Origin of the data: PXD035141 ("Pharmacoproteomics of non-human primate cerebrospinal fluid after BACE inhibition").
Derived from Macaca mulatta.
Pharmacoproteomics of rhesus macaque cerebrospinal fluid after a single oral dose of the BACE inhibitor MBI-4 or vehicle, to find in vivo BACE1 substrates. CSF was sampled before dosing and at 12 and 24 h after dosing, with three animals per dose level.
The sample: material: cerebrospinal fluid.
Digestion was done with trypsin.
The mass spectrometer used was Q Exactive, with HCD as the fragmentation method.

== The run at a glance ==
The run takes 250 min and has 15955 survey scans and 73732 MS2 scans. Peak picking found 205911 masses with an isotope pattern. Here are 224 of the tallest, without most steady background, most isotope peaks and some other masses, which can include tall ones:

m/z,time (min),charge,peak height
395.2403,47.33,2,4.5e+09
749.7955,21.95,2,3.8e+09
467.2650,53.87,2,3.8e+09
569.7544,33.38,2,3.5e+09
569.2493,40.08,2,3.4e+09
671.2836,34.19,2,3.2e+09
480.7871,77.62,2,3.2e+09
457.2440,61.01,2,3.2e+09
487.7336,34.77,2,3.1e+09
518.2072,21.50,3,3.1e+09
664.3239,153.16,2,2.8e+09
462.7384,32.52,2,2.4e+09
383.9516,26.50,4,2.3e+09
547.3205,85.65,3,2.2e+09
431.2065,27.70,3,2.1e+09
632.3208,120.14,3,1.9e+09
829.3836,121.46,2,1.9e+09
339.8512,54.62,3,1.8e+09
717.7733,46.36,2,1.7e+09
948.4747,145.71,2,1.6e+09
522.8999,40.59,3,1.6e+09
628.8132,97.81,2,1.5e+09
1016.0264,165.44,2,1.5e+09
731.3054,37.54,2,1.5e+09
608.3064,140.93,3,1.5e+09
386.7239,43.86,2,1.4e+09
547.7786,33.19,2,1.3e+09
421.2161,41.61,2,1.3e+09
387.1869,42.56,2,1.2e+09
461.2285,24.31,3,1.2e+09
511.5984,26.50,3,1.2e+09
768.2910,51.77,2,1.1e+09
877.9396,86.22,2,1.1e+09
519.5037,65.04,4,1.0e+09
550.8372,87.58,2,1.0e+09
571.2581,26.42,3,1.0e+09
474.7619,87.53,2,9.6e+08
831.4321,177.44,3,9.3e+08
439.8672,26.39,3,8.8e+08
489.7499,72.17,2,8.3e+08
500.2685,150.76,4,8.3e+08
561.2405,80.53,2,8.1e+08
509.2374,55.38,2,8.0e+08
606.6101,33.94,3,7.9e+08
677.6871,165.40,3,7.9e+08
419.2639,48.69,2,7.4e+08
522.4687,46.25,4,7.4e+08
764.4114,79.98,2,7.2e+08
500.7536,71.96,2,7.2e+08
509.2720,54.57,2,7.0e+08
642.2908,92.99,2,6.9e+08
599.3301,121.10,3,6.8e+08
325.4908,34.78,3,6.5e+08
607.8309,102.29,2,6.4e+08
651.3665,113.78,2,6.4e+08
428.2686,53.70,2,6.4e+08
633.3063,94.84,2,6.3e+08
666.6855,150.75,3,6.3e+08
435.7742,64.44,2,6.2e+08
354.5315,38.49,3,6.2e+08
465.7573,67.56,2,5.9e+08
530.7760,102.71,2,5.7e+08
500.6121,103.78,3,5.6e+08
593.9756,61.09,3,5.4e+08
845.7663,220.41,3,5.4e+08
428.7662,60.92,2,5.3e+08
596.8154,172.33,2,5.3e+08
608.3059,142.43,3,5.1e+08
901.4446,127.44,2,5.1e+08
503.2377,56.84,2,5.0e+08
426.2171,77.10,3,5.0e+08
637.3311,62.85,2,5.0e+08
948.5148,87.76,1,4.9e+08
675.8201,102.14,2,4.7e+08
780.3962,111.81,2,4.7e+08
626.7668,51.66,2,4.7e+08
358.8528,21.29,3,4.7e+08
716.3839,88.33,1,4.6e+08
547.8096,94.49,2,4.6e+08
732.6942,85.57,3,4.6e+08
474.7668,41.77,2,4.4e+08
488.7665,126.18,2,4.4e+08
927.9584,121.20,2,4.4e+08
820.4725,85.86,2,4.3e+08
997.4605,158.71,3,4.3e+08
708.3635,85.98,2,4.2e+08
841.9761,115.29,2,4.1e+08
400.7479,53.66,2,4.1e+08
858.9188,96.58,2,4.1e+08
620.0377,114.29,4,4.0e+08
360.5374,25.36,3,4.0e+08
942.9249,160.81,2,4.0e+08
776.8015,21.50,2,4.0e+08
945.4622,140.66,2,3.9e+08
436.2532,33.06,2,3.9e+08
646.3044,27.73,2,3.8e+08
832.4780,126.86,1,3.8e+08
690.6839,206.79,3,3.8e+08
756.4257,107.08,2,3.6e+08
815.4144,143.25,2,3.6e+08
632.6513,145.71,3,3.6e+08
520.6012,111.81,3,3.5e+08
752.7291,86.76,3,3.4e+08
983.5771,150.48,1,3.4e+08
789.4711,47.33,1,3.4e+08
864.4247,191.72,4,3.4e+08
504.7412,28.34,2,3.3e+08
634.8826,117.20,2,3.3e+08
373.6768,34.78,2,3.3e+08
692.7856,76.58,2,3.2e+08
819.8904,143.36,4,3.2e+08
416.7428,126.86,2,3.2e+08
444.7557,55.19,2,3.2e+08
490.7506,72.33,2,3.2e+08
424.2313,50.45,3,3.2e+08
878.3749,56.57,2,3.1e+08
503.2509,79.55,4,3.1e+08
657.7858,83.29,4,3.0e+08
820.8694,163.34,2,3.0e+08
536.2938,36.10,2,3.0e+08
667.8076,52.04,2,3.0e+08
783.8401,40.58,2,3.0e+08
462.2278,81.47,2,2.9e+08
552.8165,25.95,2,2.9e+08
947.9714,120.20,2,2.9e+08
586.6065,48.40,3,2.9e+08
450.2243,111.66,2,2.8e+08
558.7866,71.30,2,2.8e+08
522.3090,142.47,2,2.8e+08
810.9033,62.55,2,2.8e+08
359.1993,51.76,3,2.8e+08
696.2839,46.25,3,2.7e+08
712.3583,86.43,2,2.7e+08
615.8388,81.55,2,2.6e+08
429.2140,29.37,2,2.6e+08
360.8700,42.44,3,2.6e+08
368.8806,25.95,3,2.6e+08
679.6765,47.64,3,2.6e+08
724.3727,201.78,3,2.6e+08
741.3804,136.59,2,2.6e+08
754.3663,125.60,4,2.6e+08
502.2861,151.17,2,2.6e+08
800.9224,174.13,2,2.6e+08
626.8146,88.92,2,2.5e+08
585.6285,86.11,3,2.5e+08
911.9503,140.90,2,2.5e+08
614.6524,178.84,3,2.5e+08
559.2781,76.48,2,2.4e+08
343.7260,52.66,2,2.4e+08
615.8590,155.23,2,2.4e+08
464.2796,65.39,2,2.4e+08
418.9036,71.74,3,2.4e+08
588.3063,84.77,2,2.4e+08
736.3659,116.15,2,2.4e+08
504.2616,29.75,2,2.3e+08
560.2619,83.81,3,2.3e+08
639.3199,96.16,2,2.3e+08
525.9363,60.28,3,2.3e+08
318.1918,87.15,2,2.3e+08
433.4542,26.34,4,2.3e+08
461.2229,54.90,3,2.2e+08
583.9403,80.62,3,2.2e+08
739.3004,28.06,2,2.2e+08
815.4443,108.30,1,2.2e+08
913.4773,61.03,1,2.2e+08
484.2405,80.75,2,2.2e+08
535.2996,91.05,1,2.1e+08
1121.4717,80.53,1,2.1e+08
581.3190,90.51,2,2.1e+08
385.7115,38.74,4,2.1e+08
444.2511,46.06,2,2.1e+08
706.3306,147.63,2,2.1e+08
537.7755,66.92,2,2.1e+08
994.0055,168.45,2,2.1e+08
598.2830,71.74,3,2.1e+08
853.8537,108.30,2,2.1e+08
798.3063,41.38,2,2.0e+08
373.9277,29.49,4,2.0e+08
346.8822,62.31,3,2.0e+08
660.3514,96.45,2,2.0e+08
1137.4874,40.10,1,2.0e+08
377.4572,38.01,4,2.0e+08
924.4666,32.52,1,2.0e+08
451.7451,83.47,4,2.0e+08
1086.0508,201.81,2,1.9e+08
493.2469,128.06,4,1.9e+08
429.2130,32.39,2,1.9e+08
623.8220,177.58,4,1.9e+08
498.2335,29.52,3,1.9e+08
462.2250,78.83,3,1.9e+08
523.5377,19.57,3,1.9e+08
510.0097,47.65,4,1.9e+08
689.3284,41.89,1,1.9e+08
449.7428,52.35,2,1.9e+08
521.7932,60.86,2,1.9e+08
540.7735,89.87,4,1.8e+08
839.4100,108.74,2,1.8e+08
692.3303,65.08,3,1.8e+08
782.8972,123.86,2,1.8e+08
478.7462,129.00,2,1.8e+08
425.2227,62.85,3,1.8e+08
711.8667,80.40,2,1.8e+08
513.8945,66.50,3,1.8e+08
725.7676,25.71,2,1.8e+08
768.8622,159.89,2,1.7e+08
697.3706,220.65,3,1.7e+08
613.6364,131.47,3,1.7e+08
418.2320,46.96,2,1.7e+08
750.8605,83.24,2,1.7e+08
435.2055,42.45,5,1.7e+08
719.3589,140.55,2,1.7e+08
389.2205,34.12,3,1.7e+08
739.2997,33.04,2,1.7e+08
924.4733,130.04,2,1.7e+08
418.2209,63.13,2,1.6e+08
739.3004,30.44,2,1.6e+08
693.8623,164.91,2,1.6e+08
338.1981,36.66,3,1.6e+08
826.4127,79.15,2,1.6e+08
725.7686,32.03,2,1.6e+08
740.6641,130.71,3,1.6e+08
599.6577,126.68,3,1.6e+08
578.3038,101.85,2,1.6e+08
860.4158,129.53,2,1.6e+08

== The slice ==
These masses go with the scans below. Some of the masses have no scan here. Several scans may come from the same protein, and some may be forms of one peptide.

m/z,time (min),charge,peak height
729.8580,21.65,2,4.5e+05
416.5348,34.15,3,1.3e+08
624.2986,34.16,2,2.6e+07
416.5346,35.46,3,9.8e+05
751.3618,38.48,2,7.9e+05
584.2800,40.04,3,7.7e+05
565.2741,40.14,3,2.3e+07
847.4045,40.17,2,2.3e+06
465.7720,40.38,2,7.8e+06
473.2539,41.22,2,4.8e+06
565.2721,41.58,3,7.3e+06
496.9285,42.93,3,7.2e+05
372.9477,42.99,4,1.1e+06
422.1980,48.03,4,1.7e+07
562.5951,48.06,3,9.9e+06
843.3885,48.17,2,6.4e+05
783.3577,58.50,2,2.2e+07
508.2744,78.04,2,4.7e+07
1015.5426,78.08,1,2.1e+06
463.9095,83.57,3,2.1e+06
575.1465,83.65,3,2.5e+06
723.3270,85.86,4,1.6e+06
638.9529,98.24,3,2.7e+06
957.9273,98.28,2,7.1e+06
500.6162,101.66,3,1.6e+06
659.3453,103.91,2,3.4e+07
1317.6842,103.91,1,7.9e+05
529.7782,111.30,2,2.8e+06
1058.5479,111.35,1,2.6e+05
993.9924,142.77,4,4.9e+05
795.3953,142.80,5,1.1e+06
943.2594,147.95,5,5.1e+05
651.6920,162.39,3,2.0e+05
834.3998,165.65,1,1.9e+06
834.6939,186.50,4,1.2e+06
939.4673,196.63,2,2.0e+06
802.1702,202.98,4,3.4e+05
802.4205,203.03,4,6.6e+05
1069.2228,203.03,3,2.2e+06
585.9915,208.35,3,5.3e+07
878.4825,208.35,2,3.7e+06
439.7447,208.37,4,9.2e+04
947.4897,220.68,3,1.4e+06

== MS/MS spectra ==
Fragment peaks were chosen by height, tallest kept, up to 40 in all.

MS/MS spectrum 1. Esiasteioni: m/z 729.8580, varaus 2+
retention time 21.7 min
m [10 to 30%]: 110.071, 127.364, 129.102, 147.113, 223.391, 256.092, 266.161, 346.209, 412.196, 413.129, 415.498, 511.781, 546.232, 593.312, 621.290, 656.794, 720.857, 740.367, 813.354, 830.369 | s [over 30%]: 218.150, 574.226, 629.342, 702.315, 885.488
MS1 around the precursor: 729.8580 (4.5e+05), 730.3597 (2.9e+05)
Peak annotations:
m/z 110.07: imm. H
m/z 129.10: y1-H2O
m/z 147.11: y1
m/z 218.15: y2
m/z 256.09: b3-H2O
m/z 266.16: HK internal
m/z 346.21: y3
m/z 412.20: QPW internal
m/z 511.78: y8(2+)
m/z 546.23: a5
m/z 574.23: b5
m/z 593.31: y9(2+)
m/z 621.29: b10(2+)
m/z 629.34: y5
m/z 702.32: b6
m/z 720.86: p-H2O(2+)
m/z 740.37: y6-NH3
m/z 813.35: b7-NH3
m/z 830.37: b7
m/z 885.49: y7
Potential peptides: {"GTDYHKQPWQAK": "firm, 99%"}

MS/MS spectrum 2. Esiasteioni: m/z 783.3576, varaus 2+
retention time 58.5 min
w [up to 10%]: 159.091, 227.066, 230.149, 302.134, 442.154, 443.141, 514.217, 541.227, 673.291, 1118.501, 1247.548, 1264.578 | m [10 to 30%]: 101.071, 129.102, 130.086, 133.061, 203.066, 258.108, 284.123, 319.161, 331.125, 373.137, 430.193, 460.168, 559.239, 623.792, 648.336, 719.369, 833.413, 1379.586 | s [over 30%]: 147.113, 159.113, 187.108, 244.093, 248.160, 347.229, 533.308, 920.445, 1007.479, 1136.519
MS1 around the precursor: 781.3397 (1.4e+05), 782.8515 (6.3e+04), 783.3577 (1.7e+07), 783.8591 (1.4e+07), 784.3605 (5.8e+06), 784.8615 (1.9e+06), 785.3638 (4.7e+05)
Peak annotations:
m/z 101.07: imm. Q
m/z 129.10: y1-H2O
m/z 130.09: y1-NH3
m/z 147.11: y1
m/z 159.09: imm. W
m/z 159.11: a2
m/z 187.11: b2
m/z 203.07: SD internal
m/z 230.15: y2-H2O
m/z 244.09: DQ internal
m/z 248.16: y2
m/z 258.11: QE internal
m/z 284.12: b3-H2O
m/z 302.13: b3
m/z 331.13: SDQ internal
m/z 347.23: y3
m/z 373.14: DQE internal
m/z 430.19: b4
m/z 460.17: SDQE internal
m/z 533.31: y4
m/z 541.23: b5-H2O
m/z 559.24: b5
m/z 623.79: y11-H2O(2+)
m/z 648.34: y5
m/z 719.37: y6
m/z 833.41: y7
m/z 920.45: y8
m/z 1007.48: y9
m/z 1118.50: y10-H2O
m/z 1136.52: y10
m/z 1247.55: y11-NH3
m/z 1264.58: y11
Potential peptides: {"VSDQESSNADWVTK": "firm, 99%"}

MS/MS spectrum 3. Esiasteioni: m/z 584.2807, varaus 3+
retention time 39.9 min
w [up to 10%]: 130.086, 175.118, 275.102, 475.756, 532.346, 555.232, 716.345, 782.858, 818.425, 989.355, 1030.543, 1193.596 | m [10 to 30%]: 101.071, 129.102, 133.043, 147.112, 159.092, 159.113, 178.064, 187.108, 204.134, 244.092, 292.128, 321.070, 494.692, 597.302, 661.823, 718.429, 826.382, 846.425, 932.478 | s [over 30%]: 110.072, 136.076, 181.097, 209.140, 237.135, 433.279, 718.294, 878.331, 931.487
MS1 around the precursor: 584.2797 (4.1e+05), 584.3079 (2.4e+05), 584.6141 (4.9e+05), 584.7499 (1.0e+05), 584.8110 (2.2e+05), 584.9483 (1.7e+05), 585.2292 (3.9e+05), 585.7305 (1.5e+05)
Peak annotations:
m/z 101.07: imm. Q
m/z 129.10: y1-H2O
m/z 130.09: y1-NH3
m/z 147.11: y1
m/z 159.09: imm. W
m/z 159.11: a2
m/z 187.11: b2
m/z 433.28: y3
m/z 532.35: y4
m/z 716.35: y12-H2O(2+)
m/z 718.43: y5
m/z 782.86: y13(2+)
m/z 826.38: y14(2+)
Potential peptides: {"VSDQESSNADWVTK[Carbamidomethyl]K": "tentative, 40%"}

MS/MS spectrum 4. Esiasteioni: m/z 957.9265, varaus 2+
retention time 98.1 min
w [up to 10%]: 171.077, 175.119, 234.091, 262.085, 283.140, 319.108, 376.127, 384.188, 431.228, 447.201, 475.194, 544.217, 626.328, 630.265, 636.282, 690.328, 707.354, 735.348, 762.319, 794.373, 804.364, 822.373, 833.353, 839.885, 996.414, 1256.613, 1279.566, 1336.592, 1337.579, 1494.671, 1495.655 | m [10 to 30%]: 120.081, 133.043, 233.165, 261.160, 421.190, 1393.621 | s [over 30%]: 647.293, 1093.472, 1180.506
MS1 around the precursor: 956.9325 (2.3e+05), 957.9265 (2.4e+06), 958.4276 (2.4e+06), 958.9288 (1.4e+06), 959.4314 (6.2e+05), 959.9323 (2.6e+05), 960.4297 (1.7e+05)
Peak annotations:
m/z 120.08: imm. F
m/z 133.04: imm. C(cam)
m/z 175.12: y1
m/z 233.17: a2
m/z 234.09: C[Carbamidomethyl]T-CO internal
m/z 261.16: b2
m/z 262.09: C[Carbamidomethyl]T internal
m/z 319.11: C[Carbamidomethyl]TG internal
m/z 376.13: NTC[Carbamidomethyl] internal
m/z 421.19: b3
m/z 630.27: y5-NH3
m/z 636.28: b6
m/z 647.29: y5
m/z 707.35: a7
m/z 735.35: b7
m/z 762.32: y6
m/z 804.36: b8-H2O
m/z 822.37: b8
m/z 833.35: y7
m/z 996.41: y8
m/z 1093.47: y9
m/z 1180.51: y10
m/z 1279.57: y11
m/z 1336.59: y12
m/z 1393.62: y13
m/z 1494.67: y14
Potential peptides: {"FLC[Carbamidomethyl]TGGVSPYADPNTC[Carbamidomethyl]R": "firm, 99%"}

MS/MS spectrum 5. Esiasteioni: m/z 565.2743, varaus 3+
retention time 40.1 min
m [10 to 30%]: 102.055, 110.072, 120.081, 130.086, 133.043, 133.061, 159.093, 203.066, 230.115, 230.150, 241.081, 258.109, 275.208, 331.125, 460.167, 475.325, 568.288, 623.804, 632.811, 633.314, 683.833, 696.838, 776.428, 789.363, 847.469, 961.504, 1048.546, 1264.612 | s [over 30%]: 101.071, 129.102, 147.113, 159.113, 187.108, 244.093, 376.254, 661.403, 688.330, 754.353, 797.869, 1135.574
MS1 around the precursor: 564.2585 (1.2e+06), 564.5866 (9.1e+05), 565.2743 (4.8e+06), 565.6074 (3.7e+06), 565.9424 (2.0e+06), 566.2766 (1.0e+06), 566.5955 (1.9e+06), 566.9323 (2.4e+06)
Relative to scan 2, the neutral mass is about 128.10 Da heavier. The peaks in common include scan 2's b2 and y1. Moved by the same mass: that scan's y2 to 376.25 (y3 here), y3 to 475.33 (y4 here), y4 to 661.40 (y5 here), y5 to 776.43 (y6 here), y6 to 847.47 (y7 here).
Peak annotations:
m/z 101.07: imm. Q
m/z 102.06: imm. E
m/z 129.10: y1-H2O
m/z 130.09: y1-NH3
m/z 147.11: y1
m/z 159.09: imm. W
m/z 159.11: a2
m/z 187.11: b2
m/z 203.07: SD internal
m/z 230.12: QE-CO internal
m/z 230.15: TK internal
m/z 244.09: DQ internal
m/z 258.11: QE internal
m/z 275.21: y2
m/z 331.13: SDQ internal
m/z 376.25: y3
m/z 460.17: SDQE internal
m/z 475.33: y4
m/z 568.29: y10(2+)
m/z 623.80: y11-H2O(2+)
m/z 632.81: y11(2+)
m/z 633.31: y11(2+) M+1
m/z 661.40: y5
m/z 688.33: y12-NH3(2+)
m/z 696.84: y12(2+)
m/z 754.35: y13(2+)
m/z 776.43: y6
m/z 789.36: y14-NH3(2+)
m/z 797.87: y14(2+)
m/z 847.47: y7
m/z 961.50: y8
m/z 1048.55: y9
m/z 1135.57: y10
m/z 1264.61: y11
Potential peptides: {"VSDQESSNADWVTKK": "firm, 99%"}

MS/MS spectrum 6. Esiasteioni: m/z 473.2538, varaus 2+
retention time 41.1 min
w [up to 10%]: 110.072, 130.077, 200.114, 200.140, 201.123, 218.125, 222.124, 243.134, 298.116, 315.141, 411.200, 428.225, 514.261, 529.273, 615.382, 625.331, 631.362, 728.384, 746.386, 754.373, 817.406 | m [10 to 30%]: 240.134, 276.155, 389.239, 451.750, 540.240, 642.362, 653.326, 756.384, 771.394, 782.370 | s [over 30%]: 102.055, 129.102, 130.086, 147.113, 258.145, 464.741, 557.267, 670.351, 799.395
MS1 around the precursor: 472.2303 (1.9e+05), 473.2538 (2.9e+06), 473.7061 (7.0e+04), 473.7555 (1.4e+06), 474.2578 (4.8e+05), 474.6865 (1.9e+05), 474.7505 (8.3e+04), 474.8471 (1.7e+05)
Peak annotations:
m/z 102.06: imm. E
m/z 129.10: y1-H2O
m/z 130.09: y1-NH3
m/z 147.11: y1
m/z 200.11: b1
m/z 243.13: LE internal
m/z 258.15: y2-H2O
m/z 276.16: y2
m/z 298.12: b2-NH3
m/z 315.14: b2
m/z 389.24: y3
m/z 411.20: b3-NH3
m/z 428.23: b3
m/z 464.74: p-NH3(2+)
m/z 529.27: a4
m/z 540.24: b4-NH3
m/z 557.27: b4
m/z 631.36: y5
m/z 653.33: b5-NH3
m/z 670.35: b5
m/z 728.38: y6-H2O
m/z 746.39: y6
m/z 771.39: a6
m/z 782.37: b6-NH3
m/z 799.40: b6
Potential peptides: {"[Carbamyl]-RDLEIEK": "good, 90%"}

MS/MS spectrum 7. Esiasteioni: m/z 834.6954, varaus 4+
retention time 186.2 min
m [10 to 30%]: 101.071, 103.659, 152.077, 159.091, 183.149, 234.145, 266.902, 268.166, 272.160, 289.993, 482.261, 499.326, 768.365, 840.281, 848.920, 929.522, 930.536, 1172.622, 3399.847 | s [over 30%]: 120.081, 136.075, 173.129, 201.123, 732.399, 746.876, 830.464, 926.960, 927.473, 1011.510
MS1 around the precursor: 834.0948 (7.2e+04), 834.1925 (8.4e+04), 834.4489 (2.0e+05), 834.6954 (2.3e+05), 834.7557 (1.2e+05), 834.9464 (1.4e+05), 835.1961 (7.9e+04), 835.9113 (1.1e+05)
Peak annotations:
m/z 101.07: imm. Q
m/z 120.08: imm. F
m/z 136.08: imm. Y
m/z 201.12: y4-NH3(2+)
m/z 234.15: y2
m/z 268.17: GPL internal
m/z 272.16: LAS internal
m/z 746.88: b12(2+)
m/z 830.46: y8
m/z 848.92: b14(2+)
m/z 926.96: b16(2+)
m/z 1172.62: y11
Potential peptides: {"KNPREDYLDVYVFGVGPLVDQVNINALASK selected as M+2": "tentative, 60%"}

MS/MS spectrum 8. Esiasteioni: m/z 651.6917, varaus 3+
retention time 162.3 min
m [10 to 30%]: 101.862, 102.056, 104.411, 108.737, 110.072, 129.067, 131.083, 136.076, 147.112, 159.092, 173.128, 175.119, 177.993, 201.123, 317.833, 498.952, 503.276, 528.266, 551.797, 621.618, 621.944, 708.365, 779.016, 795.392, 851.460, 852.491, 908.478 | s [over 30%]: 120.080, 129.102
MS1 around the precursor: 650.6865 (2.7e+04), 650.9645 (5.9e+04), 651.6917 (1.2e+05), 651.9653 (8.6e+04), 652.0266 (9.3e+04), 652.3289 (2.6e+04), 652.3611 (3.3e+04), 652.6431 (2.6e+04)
Peak annotations:
m/z 110.07: imm. H
m/z 136.08: imm. Y
m/z 159.09: imm. W
m/z 173.13: a2
m/z 175.12: y1
m/z 201.12: b2
m/z 503.28: y9(2+)
m/z 551.80: y10(2+)
m/z 708.37: y6
m/z 795.39: y7
m/z 908.48: y8
Potential peptides: {"SLTIHWLPPLSGVVYDR": "good, 90%"}

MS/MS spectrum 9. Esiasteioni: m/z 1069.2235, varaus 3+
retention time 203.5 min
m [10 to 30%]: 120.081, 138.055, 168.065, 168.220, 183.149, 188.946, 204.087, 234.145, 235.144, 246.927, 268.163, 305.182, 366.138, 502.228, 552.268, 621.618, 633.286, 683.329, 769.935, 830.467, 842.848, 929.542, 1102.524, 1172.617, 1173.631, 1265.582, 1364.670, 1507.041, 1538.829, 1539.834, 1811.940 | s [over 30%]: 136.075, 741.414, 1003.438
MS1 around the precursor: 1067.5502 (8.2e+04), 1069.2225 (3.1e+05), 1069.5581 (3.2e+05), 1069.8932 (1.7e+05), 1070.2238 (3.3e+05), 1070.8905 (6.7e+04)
Peak annotations:
m/z 120.08: imm. F
m/z 136.08: imm. Y
m/z 234.15: y2
m/z 268.16: GPL internal
m/z 305.18: y3
m/z 502.23: b8(2+)
m/z 633.29: b10(2+)
m/z 741.41: y14(2+)
m/z 769.94: y15(2+)
m/z 830.47: y8
m/z 929.54: y9
m/z 1003.44: b8
m/z 1102.52: b9
m/z 1172.62: y11
m/z 1173.63: y11 M+1
m/z 1265.58: b10
m/z 1364.67: b11
m/z 1538.83: y15
m/z 1539.83: y15 M+1
Potential peptides: {"NPREDYLDVYVFGVGPLVDQVNINALASK": "good, 90%"}

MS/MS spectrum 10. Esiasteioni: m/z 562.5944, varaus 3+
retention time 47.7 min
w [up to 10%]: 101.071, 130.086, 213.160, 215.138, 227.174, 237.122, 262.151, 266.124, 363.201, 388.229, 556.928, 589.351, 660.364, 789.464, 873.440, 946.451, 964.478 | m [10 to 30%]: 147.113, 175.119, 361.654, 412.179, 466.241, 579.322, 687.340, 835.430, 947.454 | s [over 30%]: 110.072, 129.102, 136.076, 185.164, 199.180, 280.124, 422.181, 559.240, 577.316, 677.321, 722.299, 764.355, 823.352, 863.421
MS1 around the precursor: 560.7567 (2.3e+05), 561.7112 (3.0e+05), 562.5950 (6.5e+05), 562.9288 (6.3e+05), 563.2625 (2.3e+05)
Peak annotations:
m/z 110.07: imm. H
m/z 136.08: imm. Y
m/z 175.12: y1
m/z 262.15: y2
m/z 280.12: y4(2+)
m/z 361.65: y5(2+)
m/z 412.18: y6(2+)
m/z 422.18: y3
m/z 556.93: p-NH3(3+)
m/z 559.24: y4
m/z 677.32: b5
m/z 722.30: y5
m/z 764.36: b6
m/z 823.35: y6
m/z 835.43: a7
m/z 863.42: b7
m/z 946.45: b8-H2O
m/z 947.45: b8-NH3
m/z 964.48: b8
Potential peptides: {"YRLEDSVTYHC[Carbamidomethyl]SR": "firm, 99%"}

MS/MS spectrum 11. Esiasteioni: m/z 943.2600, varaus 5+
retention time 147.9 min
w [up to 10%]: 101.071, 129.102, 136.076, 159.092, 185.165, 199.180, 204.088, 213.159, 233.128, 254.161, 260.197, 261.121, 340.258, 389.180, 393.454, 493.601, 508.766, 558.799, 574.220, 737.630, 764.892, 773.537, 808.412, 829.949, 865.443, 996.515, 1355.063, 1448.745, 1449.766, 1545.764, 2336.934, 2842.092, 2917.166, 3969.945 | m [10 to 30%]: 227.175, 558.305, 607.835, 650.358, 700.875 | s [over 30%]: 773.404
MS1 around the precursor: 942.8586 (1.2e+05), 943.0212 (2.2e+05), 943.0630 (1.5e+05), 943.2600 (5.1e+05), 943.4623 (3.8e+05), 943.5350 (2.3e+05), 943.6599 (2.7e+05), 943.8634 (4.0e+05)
Peak annotations: none made
Potential peptides: not identified

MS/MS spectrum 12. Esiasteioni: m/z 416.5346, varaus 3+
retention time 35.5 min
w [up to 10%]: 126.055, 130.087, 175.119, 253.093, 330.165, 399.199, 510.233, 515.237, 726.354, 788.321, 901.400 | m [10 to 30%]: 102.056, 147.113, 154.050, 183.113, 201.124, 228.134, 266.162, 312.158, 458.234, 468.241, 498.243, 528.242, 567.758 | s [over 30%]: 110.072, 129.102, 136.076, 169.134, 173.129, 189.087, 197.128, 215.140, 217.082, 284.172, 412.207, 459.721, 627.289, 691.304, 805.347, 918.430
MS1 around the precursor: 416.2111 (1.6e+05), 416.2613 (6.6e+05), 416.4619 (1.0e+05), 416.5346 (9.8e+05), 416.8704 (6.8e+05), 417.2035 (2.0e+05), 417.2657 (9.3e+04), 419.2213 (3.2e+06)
Peak annotations:
m/z 102.06: imm. E
m/z 110.07: imm. H
m/z 129.10: y1-H2O
m/z 130.09: y1-NH3
m/z 136.08: imm. Y
m/z 147.11: y1
m/z 173.13: a2
m/z 183.11: b2-H2O
m/z 189.09: SE-CO internal
m/z 201.12: b2
m/z 217.08: SE internal
m/z 228.13: IN internal
m/z 253.09: DH internal
m/z 266.16: y2-H2O
m/z 284.17: y2
m/z 312.16: b3-H2O
m/z 330.17: b3
m/z 399.20: y3
m/z 459.72: y7(2+)
m/z 510.23: y4-H2O
m/z 515.24: y8-H2O(2+)
m/z 528.24: y4
m/z 567.76: y9(2+)
m/z 691.30: y5
m/z 788.32: y6-NH3
m/z 805.35: y6
m/z 901.40: y7-NH3
m/z 918.43: y7
Potential peptides: {"LSEINYEDHK": "firm, 99%"}

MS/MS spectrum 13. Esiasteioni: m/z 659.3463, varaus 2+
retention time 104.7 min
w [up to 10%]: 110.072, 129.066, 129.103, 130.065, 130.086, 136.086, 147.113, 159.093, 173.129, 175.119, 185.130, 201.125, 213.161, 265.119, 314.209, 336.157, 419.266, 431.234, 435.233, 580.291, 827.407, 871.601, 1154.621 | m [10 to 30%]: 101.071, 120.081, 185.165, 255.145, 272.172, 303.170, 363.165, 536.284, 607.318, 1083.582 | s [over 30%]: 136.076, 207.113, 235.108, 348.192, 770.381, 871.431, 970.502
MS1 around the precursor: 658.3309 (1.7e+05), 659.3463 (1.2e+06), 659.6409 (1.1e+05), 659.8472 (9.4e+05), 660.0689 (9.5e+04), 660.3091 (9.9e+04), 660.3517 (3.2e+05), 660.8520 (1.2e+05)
Peak annotations:
m/z 136.08: imm. Y
m/z 173.13: VT-CO internal
m/z 175.12: y1
m/z 185.13: AL internal
m/z 185.17: LV-CO internal
m/z 201.13: VT internal
m/z 207.11: a2
m/z 213.16: LV internal
m/z 235.11: b2
m/z 255.15: y2-NH3
m/z 265.12: TY internal
m/z 272.17: y2
m/z 314.21: LVT internal
m/z 336.16: TYA internal
m/z 348.19: b3
m/z 435.23: y3
m/z 536.28: y4
m/z 607.32: y5
m/z 770.38: y6
m/z 871.43: y7
m/z 970.50: y8
m/z 1083.58: y9
m/z 1154.62: y10
Potential peptides: {"YALVTYATYPR": "firm, 99%"}

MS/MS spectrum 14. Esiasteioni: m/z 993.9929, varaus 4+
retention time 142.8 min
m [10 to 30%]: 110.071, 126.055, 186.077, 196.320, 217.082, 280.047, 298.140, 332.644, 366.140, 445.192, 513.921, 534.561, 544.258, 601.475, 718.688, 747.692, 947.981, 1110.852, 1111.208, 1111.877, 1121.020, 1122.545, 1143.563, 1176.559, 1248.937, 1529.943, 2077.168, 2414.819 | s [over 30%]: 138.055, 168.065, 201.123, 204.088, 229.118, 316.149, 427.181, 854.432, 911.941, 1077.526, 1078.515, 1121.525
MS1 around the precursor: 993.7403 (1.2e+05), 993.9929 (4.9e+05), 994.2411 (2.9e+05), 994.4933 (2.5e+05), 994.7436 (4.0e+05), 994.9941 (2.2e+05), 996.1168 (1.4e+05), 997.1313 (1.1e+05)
Peak annotations:
m/z 110.07: imm. H
m/z 201.12: a2
m/z 217.08: SE internal
m/z 229.12: b2
m/z 298.14: b3-H2O
m/z 316.15: b3
m/z 427.18: b4-H2O
m/z 445.19: b4
m/z 544.26: b5
m/z 718.69: y20(3+)
m/z 747.69: y21(3+)
m/z 854.43: y16(2+)
m/z 911.94: y17(2+)
m/z 1077.53: y20(2+)
m/z 1143.56: y32(3+)
Potential peptides: {"DISEVVTPRFLC[Carbamidomethyl]TGGVSPYADPNTC[Carbamidomethyl]RGDSGGPLIVHK selected as M+1": "tentative, 60%"}

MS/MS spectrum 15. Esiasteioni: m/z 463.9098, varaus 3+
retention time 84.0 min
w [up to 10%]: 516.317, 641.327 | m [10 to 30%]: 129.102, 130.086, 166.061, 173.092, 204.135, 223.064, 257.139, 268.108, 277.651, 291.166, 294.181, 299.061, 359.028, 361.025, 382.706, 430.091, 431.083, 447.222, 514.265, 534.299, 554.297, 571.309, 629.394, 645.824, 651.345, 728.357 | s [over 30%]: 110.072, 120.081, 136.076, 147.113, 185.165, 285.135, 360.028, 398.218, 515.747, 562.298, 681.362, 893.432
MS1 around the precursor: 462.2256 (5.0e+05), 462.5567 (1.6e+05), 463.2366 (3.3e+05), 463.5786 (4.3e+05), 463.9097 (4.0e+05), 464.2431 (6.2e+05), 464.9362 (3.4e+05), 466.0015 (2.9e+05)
Peak annotations:
m/z 110.07: imm. H
m/z 120.08: imm. F
m/z 129.10: y1-H2O
m/z 130.09: y1-NH3
m/z 136.08: imm. Y
m/z 147.11: y1
m/z 185.17: a2
m/z 204.14: y2
m/z 257.14: FH-CO internal
m/z 285.14: FH internal
m/z 291.17: y3
m/z 398.22: LFH internal
m/z 447.22: y8(2+)
m/z 515.75: y9(2+)
m/z 645.82: y11(2+)
m/z 681.36: y6
m/z 893.43: y8
Potential peptides: {"VLFHPDYNISGK": "firm, 99%"}

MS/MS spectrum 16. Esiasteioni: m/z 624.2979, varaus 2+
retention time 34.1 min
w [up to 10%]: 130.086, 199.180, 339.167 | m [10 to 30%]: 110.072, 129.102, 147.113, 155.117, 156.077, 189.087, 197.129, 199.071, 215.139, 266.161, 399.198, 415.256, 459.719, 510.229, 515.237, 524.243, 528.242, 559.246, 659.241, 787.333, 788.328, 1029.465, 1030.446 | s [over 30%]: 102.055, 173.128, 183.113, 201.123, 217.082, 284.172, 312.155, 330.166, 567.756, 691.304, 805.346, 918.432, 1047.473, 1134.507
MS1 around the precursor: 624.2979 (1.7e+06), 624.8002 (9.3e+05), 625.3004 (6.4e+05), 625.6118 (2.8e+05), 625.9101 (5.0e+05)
The same neutral mass as scan 12, at another charge. The peaks in common include that scan's y2, y3, y4, y5, y6, y7, y7(2+) and y9(2+).
Peak annotations:
m/z 102.06: imm. E
m/z 110.07: imm. H
m/z 129.10: y1-H2O
m/z 130.09: y1-NH3
m/z 147.11: y1
m/z 173.13: a2
m/z 183.11: b2-H2O
m/z 189.09: SE-CO internal
m/z 199.07: SE-H2O internal
m/z 201.12: b2
m/z 217.08: SE internal
m/z 266.16: y2-H2O
m/z 284.17: y2
m/z 312.16: b3-H2O
m/z 330.17: b3
m/z 399.20: y3
m/z 459.72: y7(2+)
m/z 510.23: y4-H2O
m/z 515.24: y8-H2O(2+)
m/z 524.24: y8(2+)
m/z 528.24: y4
m/z 559.25: y9-NH3(2+)
m/z 567.76: y9(2+)
m/z 691.30: y5
m/z 787.33: y6-H2O
m/z 788.33: y6-NH3
m/z 805.35: y6
m/z 918.43: y7
m/z 1029.47: y8-H2O
m/z 1030.45: y8-NH3
m/z 1047.47: y8
m/z 1134.51: y9
Potential peptides: {"LSEINYEDHK": "firm, 99%"}

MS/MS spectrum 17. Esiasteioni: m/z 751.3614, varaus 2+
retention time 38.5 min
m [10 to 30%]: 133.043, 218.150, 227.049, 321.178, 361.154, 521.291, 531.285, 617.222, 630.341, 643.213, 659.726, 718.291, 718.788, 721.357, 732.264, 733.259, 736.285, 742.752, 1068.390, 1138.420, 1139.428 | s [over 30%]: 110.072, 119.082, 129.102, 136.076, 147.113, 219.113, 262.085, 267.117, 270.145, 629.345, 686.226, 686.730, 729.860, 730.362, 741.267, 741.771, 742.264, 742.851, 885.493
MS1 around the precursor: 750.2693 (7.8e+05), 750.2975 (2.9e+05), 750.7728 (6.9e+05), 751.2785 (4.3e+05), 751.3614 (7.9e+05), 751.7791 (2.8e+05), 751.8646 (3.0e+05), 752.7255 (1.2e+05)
Peak annotations:
m/z 110.07: imm. H
m/z 129.10: y1-H2O
m/z 136.08: imm. Y
m/z 147.11: y1
m/z 218.15: y2
m/z 629.35: y5
m/z 742.85: p-NH3(2+)
m/z 885.49: y7
Potential peptides: {"[Carbamyl]-GTDYHKQPWQAK": "speculative, 30%"}

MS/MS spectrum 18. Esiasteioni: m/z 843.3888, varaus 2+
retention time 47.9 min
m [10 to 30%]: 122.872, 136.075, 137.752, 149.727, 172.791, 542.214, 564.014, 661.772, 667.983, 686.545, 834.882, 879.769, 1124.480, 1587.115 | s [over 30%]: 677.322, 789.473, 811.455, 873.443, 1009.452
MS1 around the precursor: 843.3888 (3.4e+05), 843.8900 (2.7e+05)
Peak annotations:
m/z 136.08: imm. Y
m/z 542.21: y4-NH3
m/z 677.32: b5
m/z 834.88: p-NH3(2+)
m/z 1009.45: y8
m/z 1124.48: y9
Potential peptides: {"YRLEDSVTYHC[Carbamidomethyl]SR": "tentative, 60%"}

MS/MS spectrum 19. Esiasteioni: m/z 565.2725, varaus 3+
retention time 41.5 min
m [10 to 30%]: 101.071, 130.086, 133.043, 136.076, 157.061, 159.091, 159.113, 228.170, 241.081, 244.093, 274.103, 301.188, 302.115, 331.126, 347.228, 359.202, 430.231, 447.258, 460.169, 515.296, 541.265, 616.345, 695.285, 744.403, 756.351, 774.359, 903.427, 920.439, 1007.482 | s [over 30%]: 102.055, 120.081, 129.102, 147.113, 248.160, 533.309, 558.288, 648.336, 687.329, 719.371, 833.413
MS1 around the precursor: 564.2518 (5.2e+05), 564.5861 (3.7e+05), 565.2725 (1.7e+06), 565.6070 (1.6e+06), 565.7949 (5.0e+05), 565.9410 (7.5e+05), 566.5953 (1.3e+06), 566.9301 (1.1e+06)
Relative to scan 2, the neutral mass is about 128.10 Da heavier. Shared peaks include scan 2's y2, y3, y4, y5, y6, y7, y8 and y9. Moved by the same mass: scan 2's b3 to 430.23 (b4 here), b4 to 558.29 (b5 here), b5 to 687.33 (b6 here).
Peak annotations:
m/z 101.07: imm. Q
m/z 102.06: imm. E
m/z 129.10: y1-H2O
m/z 130.09: y1-NH3
m/z 147.11: y1
m/z 159.09: imm. W
m/z 228.17: b2
m/z 244.09: DQ internal
m/z 248.16: y2
m/z 302.12: DW internal
m/z 331.13: SDQ internal
m/z 347.23: y3
m/z 430.23: b4
m/z 460.17: SDQE internal
m/z 515.30: y4-H2O
m/z 533.31: y4
m/z 541.27: b5-NH3
m/z 558.29: b5
m/z 648.34: y5
m/z 687.33: b6
m/z 719.37: y6
m/z 756.35: b7-H2O
m/z 774.36: b7
m/z 833.41: y7
m/z 903.43: y8-NH3
m/z 920.44: y8
m/z 1007.48: y9
Potential peptides: {"KVSDQESSNADWVTK": "firm, 99%"}

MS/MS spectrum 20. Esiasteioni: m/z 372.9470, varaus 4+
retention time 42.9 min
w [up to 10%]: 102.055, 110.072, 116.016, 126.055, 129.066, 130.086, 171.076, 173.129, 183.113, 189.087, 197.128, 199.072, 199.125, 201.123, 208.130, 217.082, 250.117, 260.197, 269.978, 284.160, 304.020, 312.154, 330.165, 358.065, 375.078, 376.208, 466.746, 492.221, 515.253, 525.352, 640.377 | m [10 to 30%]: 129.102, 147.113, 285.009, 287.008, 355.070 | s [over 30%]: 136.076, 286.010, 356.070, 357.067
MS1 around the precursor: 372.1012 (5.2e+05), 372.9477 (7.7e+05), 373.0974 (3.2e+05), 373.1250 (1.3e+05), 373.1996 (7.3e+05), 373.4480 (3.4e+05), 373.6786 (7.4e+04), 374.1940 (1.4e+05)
Compared with scan 12, the neutral mass is about 241.18 Da heavier. The peaks in common include that scan's b2, b3 and y1. Moved by the same mass: that scan's y2 to 525.35 (y4 here), y3 to 640.38 (y5 here).
Peak annotations:
m/z 102.06: imm. E
m/z 110.07: imm. H
m/z 129.10: y1-H2O
m/z 130.09: y1-NH3
m/z 136.08: imm. Y
m/z 147.11: y1
m/z 173.13: a2
m/z 183.11: b2-H2O
m/z 201.12: b2
m/z 260.20: y2
m/z 312.15: b3-H2O
m/z 330.17: b3
m/z 376.21: y6-H2O(2+)
m/z 466.75: y7(2+)
m/z 515.25: y8-NH3(2+)
m/z 525.35: y4
m/z 640.38: y5
Potential peptides: {"LSEINYEDHKLK": "firm, 99%"}

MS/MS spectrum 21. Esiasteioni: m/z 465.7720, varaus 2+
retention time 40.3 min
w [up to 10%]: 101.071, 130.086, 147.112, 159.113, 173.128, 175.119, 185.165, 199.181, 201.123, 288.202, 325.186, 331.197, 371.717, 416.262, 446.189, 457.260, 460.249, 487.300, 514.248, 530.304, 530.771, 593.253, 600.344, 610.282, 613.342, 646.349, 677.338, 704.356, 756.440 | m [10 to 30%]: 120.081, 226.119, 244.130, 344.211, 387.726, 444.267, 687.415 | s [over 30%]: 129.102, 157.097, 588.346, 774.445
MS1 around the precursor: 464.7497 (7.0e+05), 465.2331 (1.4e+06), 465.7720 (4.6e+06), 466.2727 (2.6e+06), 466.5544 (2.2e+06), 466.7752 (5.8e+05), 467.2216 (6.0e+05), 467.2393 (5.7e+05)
Peak annotations:
m/z 129.10: a1
m/z 130.09: y1-NH3
m/z 147.11: y1
m/z 157.10: b1
m/z 173.13: VT-CO internal
m/z 201.12: VT internal
m/z 226.12: b2-H2O
m/z 244.13: b2
m/z 325.19: b3-H2O
m/z 331.20: y3
m/z 344.21: y6(2+)
m/z 387.73: y7(2+)
m/z 457.26: p-NH3(2+)
m/z 487.30: y4
m/z 588.35: y5
m/z 600.34: b5
m/z 687.42: y6
m/z 756.44: y7-H2O
m/z 774.45: y7
Potential peptides: {"[Carbamyl]-ISVTRPSK": "fair, 80%"}

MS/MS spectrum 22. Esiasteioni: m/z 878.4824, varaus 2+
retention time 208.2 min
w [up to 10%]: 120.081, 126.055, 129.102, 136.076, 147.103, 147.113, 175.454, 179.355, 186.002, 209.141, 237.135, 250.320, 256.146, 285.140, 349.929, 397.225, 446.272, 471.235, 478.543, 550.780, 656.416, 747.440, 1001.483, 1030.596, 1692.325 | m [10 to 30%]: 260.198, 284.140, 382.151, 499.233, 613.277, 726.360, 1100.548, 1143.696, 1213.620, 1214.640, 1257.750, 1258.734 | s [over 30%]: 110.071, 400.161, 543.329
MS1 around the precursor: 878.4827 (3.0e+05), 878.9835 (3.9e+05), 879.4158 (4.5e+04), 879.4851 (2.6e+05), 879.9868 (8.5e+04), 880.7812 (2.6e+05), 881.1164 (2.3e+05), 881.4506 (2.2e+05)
Peak annotations:
m/z 110.07: imm. H
m/z 120.08: imm. F
m/z 129.10: y1-H2O
m/z 147.11: y1
m/z 209.14: HV-CO internal
m/z 237.14: HV internal
m/z 256.15: PW-CO internal
m/z 260.20: y2
m/z 284.14: PW internal
m/z 382.15: b3-H2O
m/z 397.23: LPW internal
m/z 400.16: b3
m/z 446.27: y3
m/z 471.24: a4
m/z 499.23: b4
m/z 543.33: y4
m/z 550.78: b9(2+)
m/z 613.28: b5
m/z 656.42: y5
m/z 726.36: b6
m/z 747.44: y12(2+)
m/z 1001.48: b8
m/z 1030.60: y8
m/z 1100.55: b9
m/z 1143.70: y9
m/z 1213.62: b10
m/z 1257.75: y10
Potential peptides: {"DFHVNLFQVLPWLK": "firm, 99%"}

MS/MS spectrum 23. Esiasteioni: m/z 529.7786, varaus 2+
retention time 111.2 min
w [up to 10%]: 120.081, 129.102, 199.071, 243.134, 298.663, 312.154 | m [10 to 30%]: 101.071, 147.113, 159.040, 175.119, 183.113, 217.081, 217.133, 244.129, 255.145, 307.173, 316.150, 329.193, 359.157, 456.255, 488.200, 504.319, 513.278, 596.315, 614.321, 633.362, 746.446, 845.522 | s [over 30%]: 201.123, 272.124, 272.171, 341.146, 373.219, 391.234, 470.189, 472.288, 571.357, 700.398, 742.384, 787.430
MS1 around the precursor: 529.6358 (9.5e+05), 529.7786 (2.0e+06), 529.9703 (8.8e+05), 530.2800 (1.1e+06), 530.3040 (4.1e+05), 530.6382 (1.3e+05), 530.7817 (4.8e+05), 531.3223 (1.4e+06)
Peak annotations:
m/z 159.04: b1
m/z 175.12: y1
m/z 183.11: IS-H2O internal
m/z 199.07: SE-H2O internal
m/z 201.12: IS internal
m/z 217.08: SE internal
m/z 244.13: a2
m/z 255.15: y2-NH3
m/z 272.12: b2
m/z 272.17: y2
m/z 316.15: SEV internal
m/z 341.15: b3-H2O
m/z 359.16: b3
m/z 373.22: y3
m/z 470.19: b4-H2O
m/z 472.29: y4
m/z 488.20: b4
m/z 571.36: y5
m/z 700.40: y6
m/z 787.43: y7
Potential peptides: {"[Carbamyl]-DISEVVTPR": "good, 90%"}

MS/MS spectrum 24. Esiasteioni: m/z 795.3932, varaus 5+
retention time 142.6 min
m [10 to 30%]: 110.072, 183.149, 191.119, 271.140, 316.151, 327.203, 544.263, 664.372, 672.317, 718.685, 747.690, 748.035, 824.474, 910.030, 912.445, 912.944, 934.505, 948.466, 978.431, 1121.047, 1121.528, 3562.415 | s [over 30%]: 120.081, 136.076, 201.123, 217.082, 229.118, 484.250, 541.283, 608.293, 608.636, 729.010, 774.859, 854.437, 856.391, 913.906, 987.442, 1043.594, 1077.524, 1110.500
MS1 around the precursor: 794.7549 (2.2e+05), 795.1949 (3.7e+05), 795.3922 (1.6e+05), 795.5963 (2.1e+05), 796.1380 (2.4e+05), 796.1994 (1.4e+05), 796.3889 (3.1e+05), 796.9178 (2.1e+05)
Peak annotations:
m/z 110.07: imm. H
m/z 120.08: imm. F
m/z 136.08: imm. Y
m/z 201.12: a2
m/z 217.08: SE internal
m/z 229.12: b2
m/z 316.15: b3
m/z 544.26: b5
m/z 608.29: y17(3+)
m/z 718.69: y20(3+)
m/z 747.69: y21(3+)
m/z 854.44: y16(2+)
m/z 1077.52: y20(2+)
m/z 1121.05: y21(2+)
Potential peptides: {"DISEVVTPRFLC[Carbamidomethyl]TGGVSPYADPNTC[Carbamidomethyl]RGDSGGPLIVHK selected as M+1": "tentative, 60%"}

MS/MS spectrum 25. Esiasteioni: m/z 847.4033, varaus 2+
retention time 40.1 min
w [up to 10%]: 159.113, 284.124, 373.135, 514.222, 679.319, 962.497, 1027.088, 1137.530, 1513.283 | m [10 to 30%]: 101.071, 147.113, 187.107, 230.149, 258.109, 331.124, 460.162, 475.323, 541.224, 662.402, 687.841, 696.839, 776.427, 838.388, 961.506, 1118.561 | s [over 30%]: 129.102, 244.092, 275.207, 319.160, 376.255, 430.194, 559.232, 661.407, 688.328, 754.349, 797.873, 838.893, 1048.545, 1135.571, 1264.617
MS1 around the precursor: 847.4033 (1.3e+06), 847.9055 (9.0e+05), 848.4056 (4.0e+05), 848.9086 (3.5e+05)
Same neutral mass as scan 5, at another charge and at about the same time. Recurring here: that scan's y6, y8, y9, y10, y11, y12(2+), y13(2+) and y14(2+).
Peak annotations:
m/z 101.07: imm. Q
m/z 129.10: y1-H2O
m/z 147.11: y1
m/z 159.11: a2
m/z 187.11: b2
m/z 230.15: TK internal
m/z 244.09: DQ internal
m/z 258.11: QE internal
m/z 275.21: y2
m/z 284.12: b3-H2O
m/z 331.12: SDQ internal
m/z 373.14: DQE internal
m/z 376.26: y3
m/z 430.19: b4
m/z 475.32: y4
m/z 541.22: b5-H2O
m/z 559.23: b5
m/z 661.41: y5
m/z 687.84: y12-H2O(2+)
m/z 688.33: y12-NH3(2+)
m/z 696.84: y12(2+)
m/z 754.35: y13(2+)
m/z 776.43: y6
m/z 797.87: y14(2+)
m/z 838.39: p-H2O(2+)
m/z 838.89: p-NH3(2+)
m/z 961.51: y8
m/z 1048.55: y9
m/z 1118.56: y10-NH3
m/z 1135.57: y10
m/z 1264.62: y11
Potential peptides: {"VSDQESSNADWVTKK": "firm, 99%"}

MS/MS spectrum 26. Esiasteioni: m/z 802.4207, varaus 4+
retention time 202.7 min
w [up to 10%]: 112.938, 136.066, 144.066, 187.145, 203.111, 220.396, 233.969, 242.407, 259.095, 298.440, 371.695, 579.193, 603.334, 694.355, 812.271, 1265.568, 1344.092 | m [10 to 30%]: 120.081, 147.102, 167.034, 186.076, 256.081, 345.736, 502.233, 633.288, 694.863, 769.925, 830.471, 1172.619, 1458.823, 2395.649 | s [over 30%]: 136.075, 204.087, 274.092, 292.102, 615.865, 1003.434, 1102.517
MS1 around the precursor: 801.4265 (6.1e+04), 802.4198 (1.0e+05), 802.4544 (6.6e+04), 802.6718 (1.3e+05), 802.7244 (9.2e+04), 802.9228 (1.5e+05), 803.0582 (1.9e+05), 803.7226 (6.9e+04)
Peak annotations:
m/z 120.08: imm. F
m/z 136.08: imm. Y
m/z 502.23: b8(2+)
m/z 603.33: y6
m/z 633.29: b10(2+)
m/z 769.93: y15(2+)
m/z 830.47: y8
m/z 1003.43: b8
m/z 1102.52: b9
m/z 1172.62: y11
m/z 1265.57: b10
Potential peptides: {"NPREDYLDVYVFGVGPLVDQVNINALASK selected as M+1": "tentative, 60%"}

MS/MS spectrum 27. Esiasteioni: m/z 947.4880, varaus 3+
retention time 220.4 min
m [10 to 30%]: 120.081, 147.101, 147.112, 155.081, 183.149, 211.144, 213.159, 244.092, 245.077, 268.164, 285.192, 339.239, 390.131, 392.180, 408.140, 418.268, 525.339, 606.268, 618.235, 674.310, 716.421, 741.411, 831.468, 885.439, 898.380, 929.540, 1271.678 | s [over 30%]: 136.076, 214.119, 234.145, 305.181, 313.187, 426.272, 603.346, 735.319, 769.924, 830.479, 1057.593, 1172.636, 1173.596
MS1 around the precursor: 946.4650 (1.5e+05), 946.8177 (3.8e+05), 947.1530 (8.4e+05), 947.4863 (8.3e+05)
Peak annotations:
m/z 120.08: imm. F
m/z 136.08: imm. Y
m/z 147.11: y1
m/z 155.08: GP internal
m/z 183.15: PL-CO internal
m/z 211.14: PL internal
m/z 213.16: LV internal
m/z 214.12: VN internal
m/z 234.15: y2
m/z 244.09: DQ internal
m/z 245.08: b2
m/z 268.16: GPL internal
m/z 305.18: y3
m/z 390.13: b3-H2O
m/z 392.18: DYL internal
m/z 408.14: b3
m/z 418.27: y4
m/z 603.35: y6
m/z 618.24: b5-H2O
m/z 716.42: y7
m/z 735.32: b6
m/z 741.41: y14(2+)
m/z 769.92: y15(2+)
m/z 830.48: y8
m/z 898.38: b7
m/z 929.54: y9
m/z 1057.59: y10
m/z 1172.64: y11
Potential peptides: {"EDYLDVYVFGVGPLVDQVNINALASK selected as M+2": "firm, 99%"}

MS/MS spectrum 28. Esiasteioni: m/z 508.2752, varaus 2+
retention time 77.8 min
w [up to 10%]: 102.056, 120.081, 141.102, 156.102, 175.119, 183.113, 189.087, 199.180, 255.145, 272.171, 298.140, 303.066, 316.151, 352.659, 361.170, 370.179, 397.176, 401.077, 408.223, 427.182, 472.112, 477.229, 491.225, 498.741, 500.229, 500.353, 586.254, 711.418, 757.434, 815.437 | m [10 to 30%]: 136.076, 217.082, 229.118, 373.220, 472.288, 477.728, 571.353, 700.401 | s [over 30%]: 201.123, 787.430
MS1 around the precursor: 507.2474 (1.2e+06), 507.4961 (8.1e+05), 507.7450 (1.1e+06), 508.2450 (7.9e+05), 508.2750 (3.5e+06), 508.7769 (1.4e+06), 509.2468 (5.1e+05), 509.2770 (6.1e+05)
Against scan 23, this peptide measures about 43.01 Da lighter. The peaks in common include scan 23's y1, y2, y3, y4, y5, y6 and y7. Moved by the same mass: scan 23's b2 to 229.12, b3 to 316.15.
Peak annotations:
m/z 102.06: imm. E
m/z 175.12: y1
m/z 189.09: SE-CO internal
m/z 201.12: a2
m/z 217.08: SE internal
m/z 229.12: b2
m/z 255.15: y2-NH3
m/z 272.17: y2
m/z 298.14: b3-H2O
m/z 316.15: b3
m/z 373.22: y3
m/z 427.18: b4-H2O
m/z 472.29: y4
m/z 571.35: y5
m/z 700.40: y6
m/z 787.43: y7
Potential peptides: {"DISEVVTPR": "firm, 99%"}

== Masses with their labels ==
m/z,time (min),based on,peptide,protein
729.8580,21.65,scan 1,GTDYHKQPWQAK,Complement C2 (F6YJW2)
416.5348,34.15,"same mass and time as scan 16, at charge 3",LSEINYEDHK,Complement C2 (F6YJW2)
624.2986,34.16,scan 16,LSEINYEDHK,Complement C2 (F6YJW2)
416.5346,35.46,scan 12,LSEINYEDHK,Complement C2 (F6YJW2)
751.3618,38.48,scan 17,[Carbamyl]-GTDYHKQPWQAK (only a guess),"Complement C2 (F6YJW2), if the peptide is right"
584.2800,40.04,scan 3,VSDQESSNADWVTK[Carbamidomethyl]K (only a guess),"Complement C2 (F6YJW2), if the peptide is right"
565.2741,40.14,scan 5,VSDQESSNADWVTKK,Complement C2 (F6YJW2)
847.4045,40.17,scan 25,VSDQESSNADWVTKK,Complement C2 (F6YJW2)
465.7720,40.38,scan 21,[Carbamyl]-ISVTRPSK (uncertain),"Complement C2 (F6YJW2), if the peptide is right"
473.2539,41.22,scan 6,[Carbamyl]-RDLEIEK,Complement C2 (F6YJW2)
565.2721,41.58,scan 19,KVSDQESSNADWVTK,Complement C2 (F6YJW2)
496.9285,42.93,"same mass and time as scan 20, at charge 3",LSEINYEDHKLK,Complement C2 (F6YJW2)
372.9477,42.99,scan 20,LSEINYEDHKLK,Complement C2 (F6YJW2)
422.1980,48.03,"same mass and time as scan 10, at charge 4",YRLEDSVTYHC[Carbamidomethyl]SR,Complement C2 (F6YJW2)
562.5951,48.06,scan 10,YRLEDSVTYHC[Carbamidomethyl]SR,Complement C2 (F6YJW2)
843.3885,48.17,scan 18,YRLEDSVTYHC[Carbamidomethyl]SR (uncertain),"Complement C2 (F6YJW2), if the peptide is right"
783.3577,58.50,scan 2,VSDQESSNADWVTK,Complement C2 (F6YJW2)
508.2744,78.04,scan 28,DISEVVTPR,Complement C2 (F6YJW2)
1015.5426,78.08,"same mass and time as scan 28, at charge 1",DISEVVTPR,Complement C2 (F6YJW2)
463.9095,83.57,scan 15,VLFHPDYNISGK,Complement C2 (F6YJW2)
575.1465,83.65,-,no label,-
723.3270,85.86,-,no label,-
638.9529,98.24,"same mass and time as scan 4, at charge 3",FLC[Carbamidomethyl]TGGVSPYADPNTC[Carbamidomethyl]R,Complement C2 (F6YJW2)
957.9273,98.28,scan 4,FLC[Carbamidomethyl]TGGVSPYADPNTC[Carbamidomethyl]R,Complement C2 (F6YJW2)
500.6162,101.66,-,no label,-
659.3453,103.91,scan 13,YALVTYATYPR,Complement C2 (F6YJW2)
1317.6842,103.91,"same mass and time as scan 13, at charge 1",YALVTYATYPR,Complement C2 (F6YJW2)
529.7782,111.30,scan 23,[Carbamyl]-DISEVVTPR,Complement C2 (F6YJW2)
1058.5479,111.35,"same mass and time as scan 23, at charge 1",[Carbamyl]-DISEVVTPR,Complement C2 (F6YJW2)
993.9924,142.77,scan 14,DISEVVTPRFLC[Carbamidomethyl]TGGVSPYADPNTC[Carbamidomethyl]RGDSGGPLIVHK selected as M+1 (uncertain),"Complement C2 (F6YJW2), if the peptide is right"
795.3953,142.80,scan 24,DISEVVTPRFLC[Carbamidomethyl]TGGVSPYADPNTC[Carbamidomethyl]RGDSGGPLIVHK selected as M+1 (uncertain),"Complement C2 (F6YJW2), if the peptide is right"
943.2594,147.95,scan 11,no label,-
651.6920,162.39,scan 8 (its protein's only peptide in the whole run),SLTIHWLPPLSGVVYDR,PAPPA2 (rests on one peptide)
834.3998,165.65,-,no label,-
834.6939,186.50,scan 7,KNPREDYLDVYVFGVGPLVDQVNINALASK selected as M+2 (uncertain),"Complement C2 (F6YJW2), if the peptide is right"
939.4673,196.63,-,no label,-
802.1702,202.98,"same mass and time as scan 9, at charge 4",NPREDYLDVYVFGVGPLVDQVNINALASK,Complement C2 (F6YJW2)
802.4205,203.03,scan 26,NPREDYLDVYVFGVGPLVDQVNINALASK selected as M+1 (uncertain),"Complement C2 (F6YJW2), if the peptide is right"
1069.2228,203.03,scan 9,NPREDYLDVYVFGVGPLVDQVNINALASK,Complement C2 (F6YJW2)
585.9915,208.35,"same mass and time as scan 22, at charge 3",DFHVNLFQVLPWLK,Complement C2 (F6YJW2)
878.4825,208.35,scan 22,DFHVNLFQVLPWLK,Complement C2 (F6YJW2)
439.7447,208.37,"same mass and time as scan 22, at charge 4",DFHVNLFQVLPWLK,Complement C2 (F6YJW2)
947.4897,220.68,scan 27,EDYLDVYVFGVGPLVDQVNINALASK selected as M+2,Complement C2 (F6YJW2)

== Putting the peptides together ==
- Scans 1, 2, 4, 5, 6, 9, 10, 12, 13, 15, 16, 19, 20, 22, 23, 25, 27 and 28: 15 peptides of Complement C2 (C2, F6YJW2). These scans cover residues 683-695, 811-821, 825-852, 919-947, 989-1000, 1047-1065, 1172-1197 and 1241-1254 of its 1265 residues. Scans 3, 7, 14, 17, 18, 21, 24 and 26 may belong here too.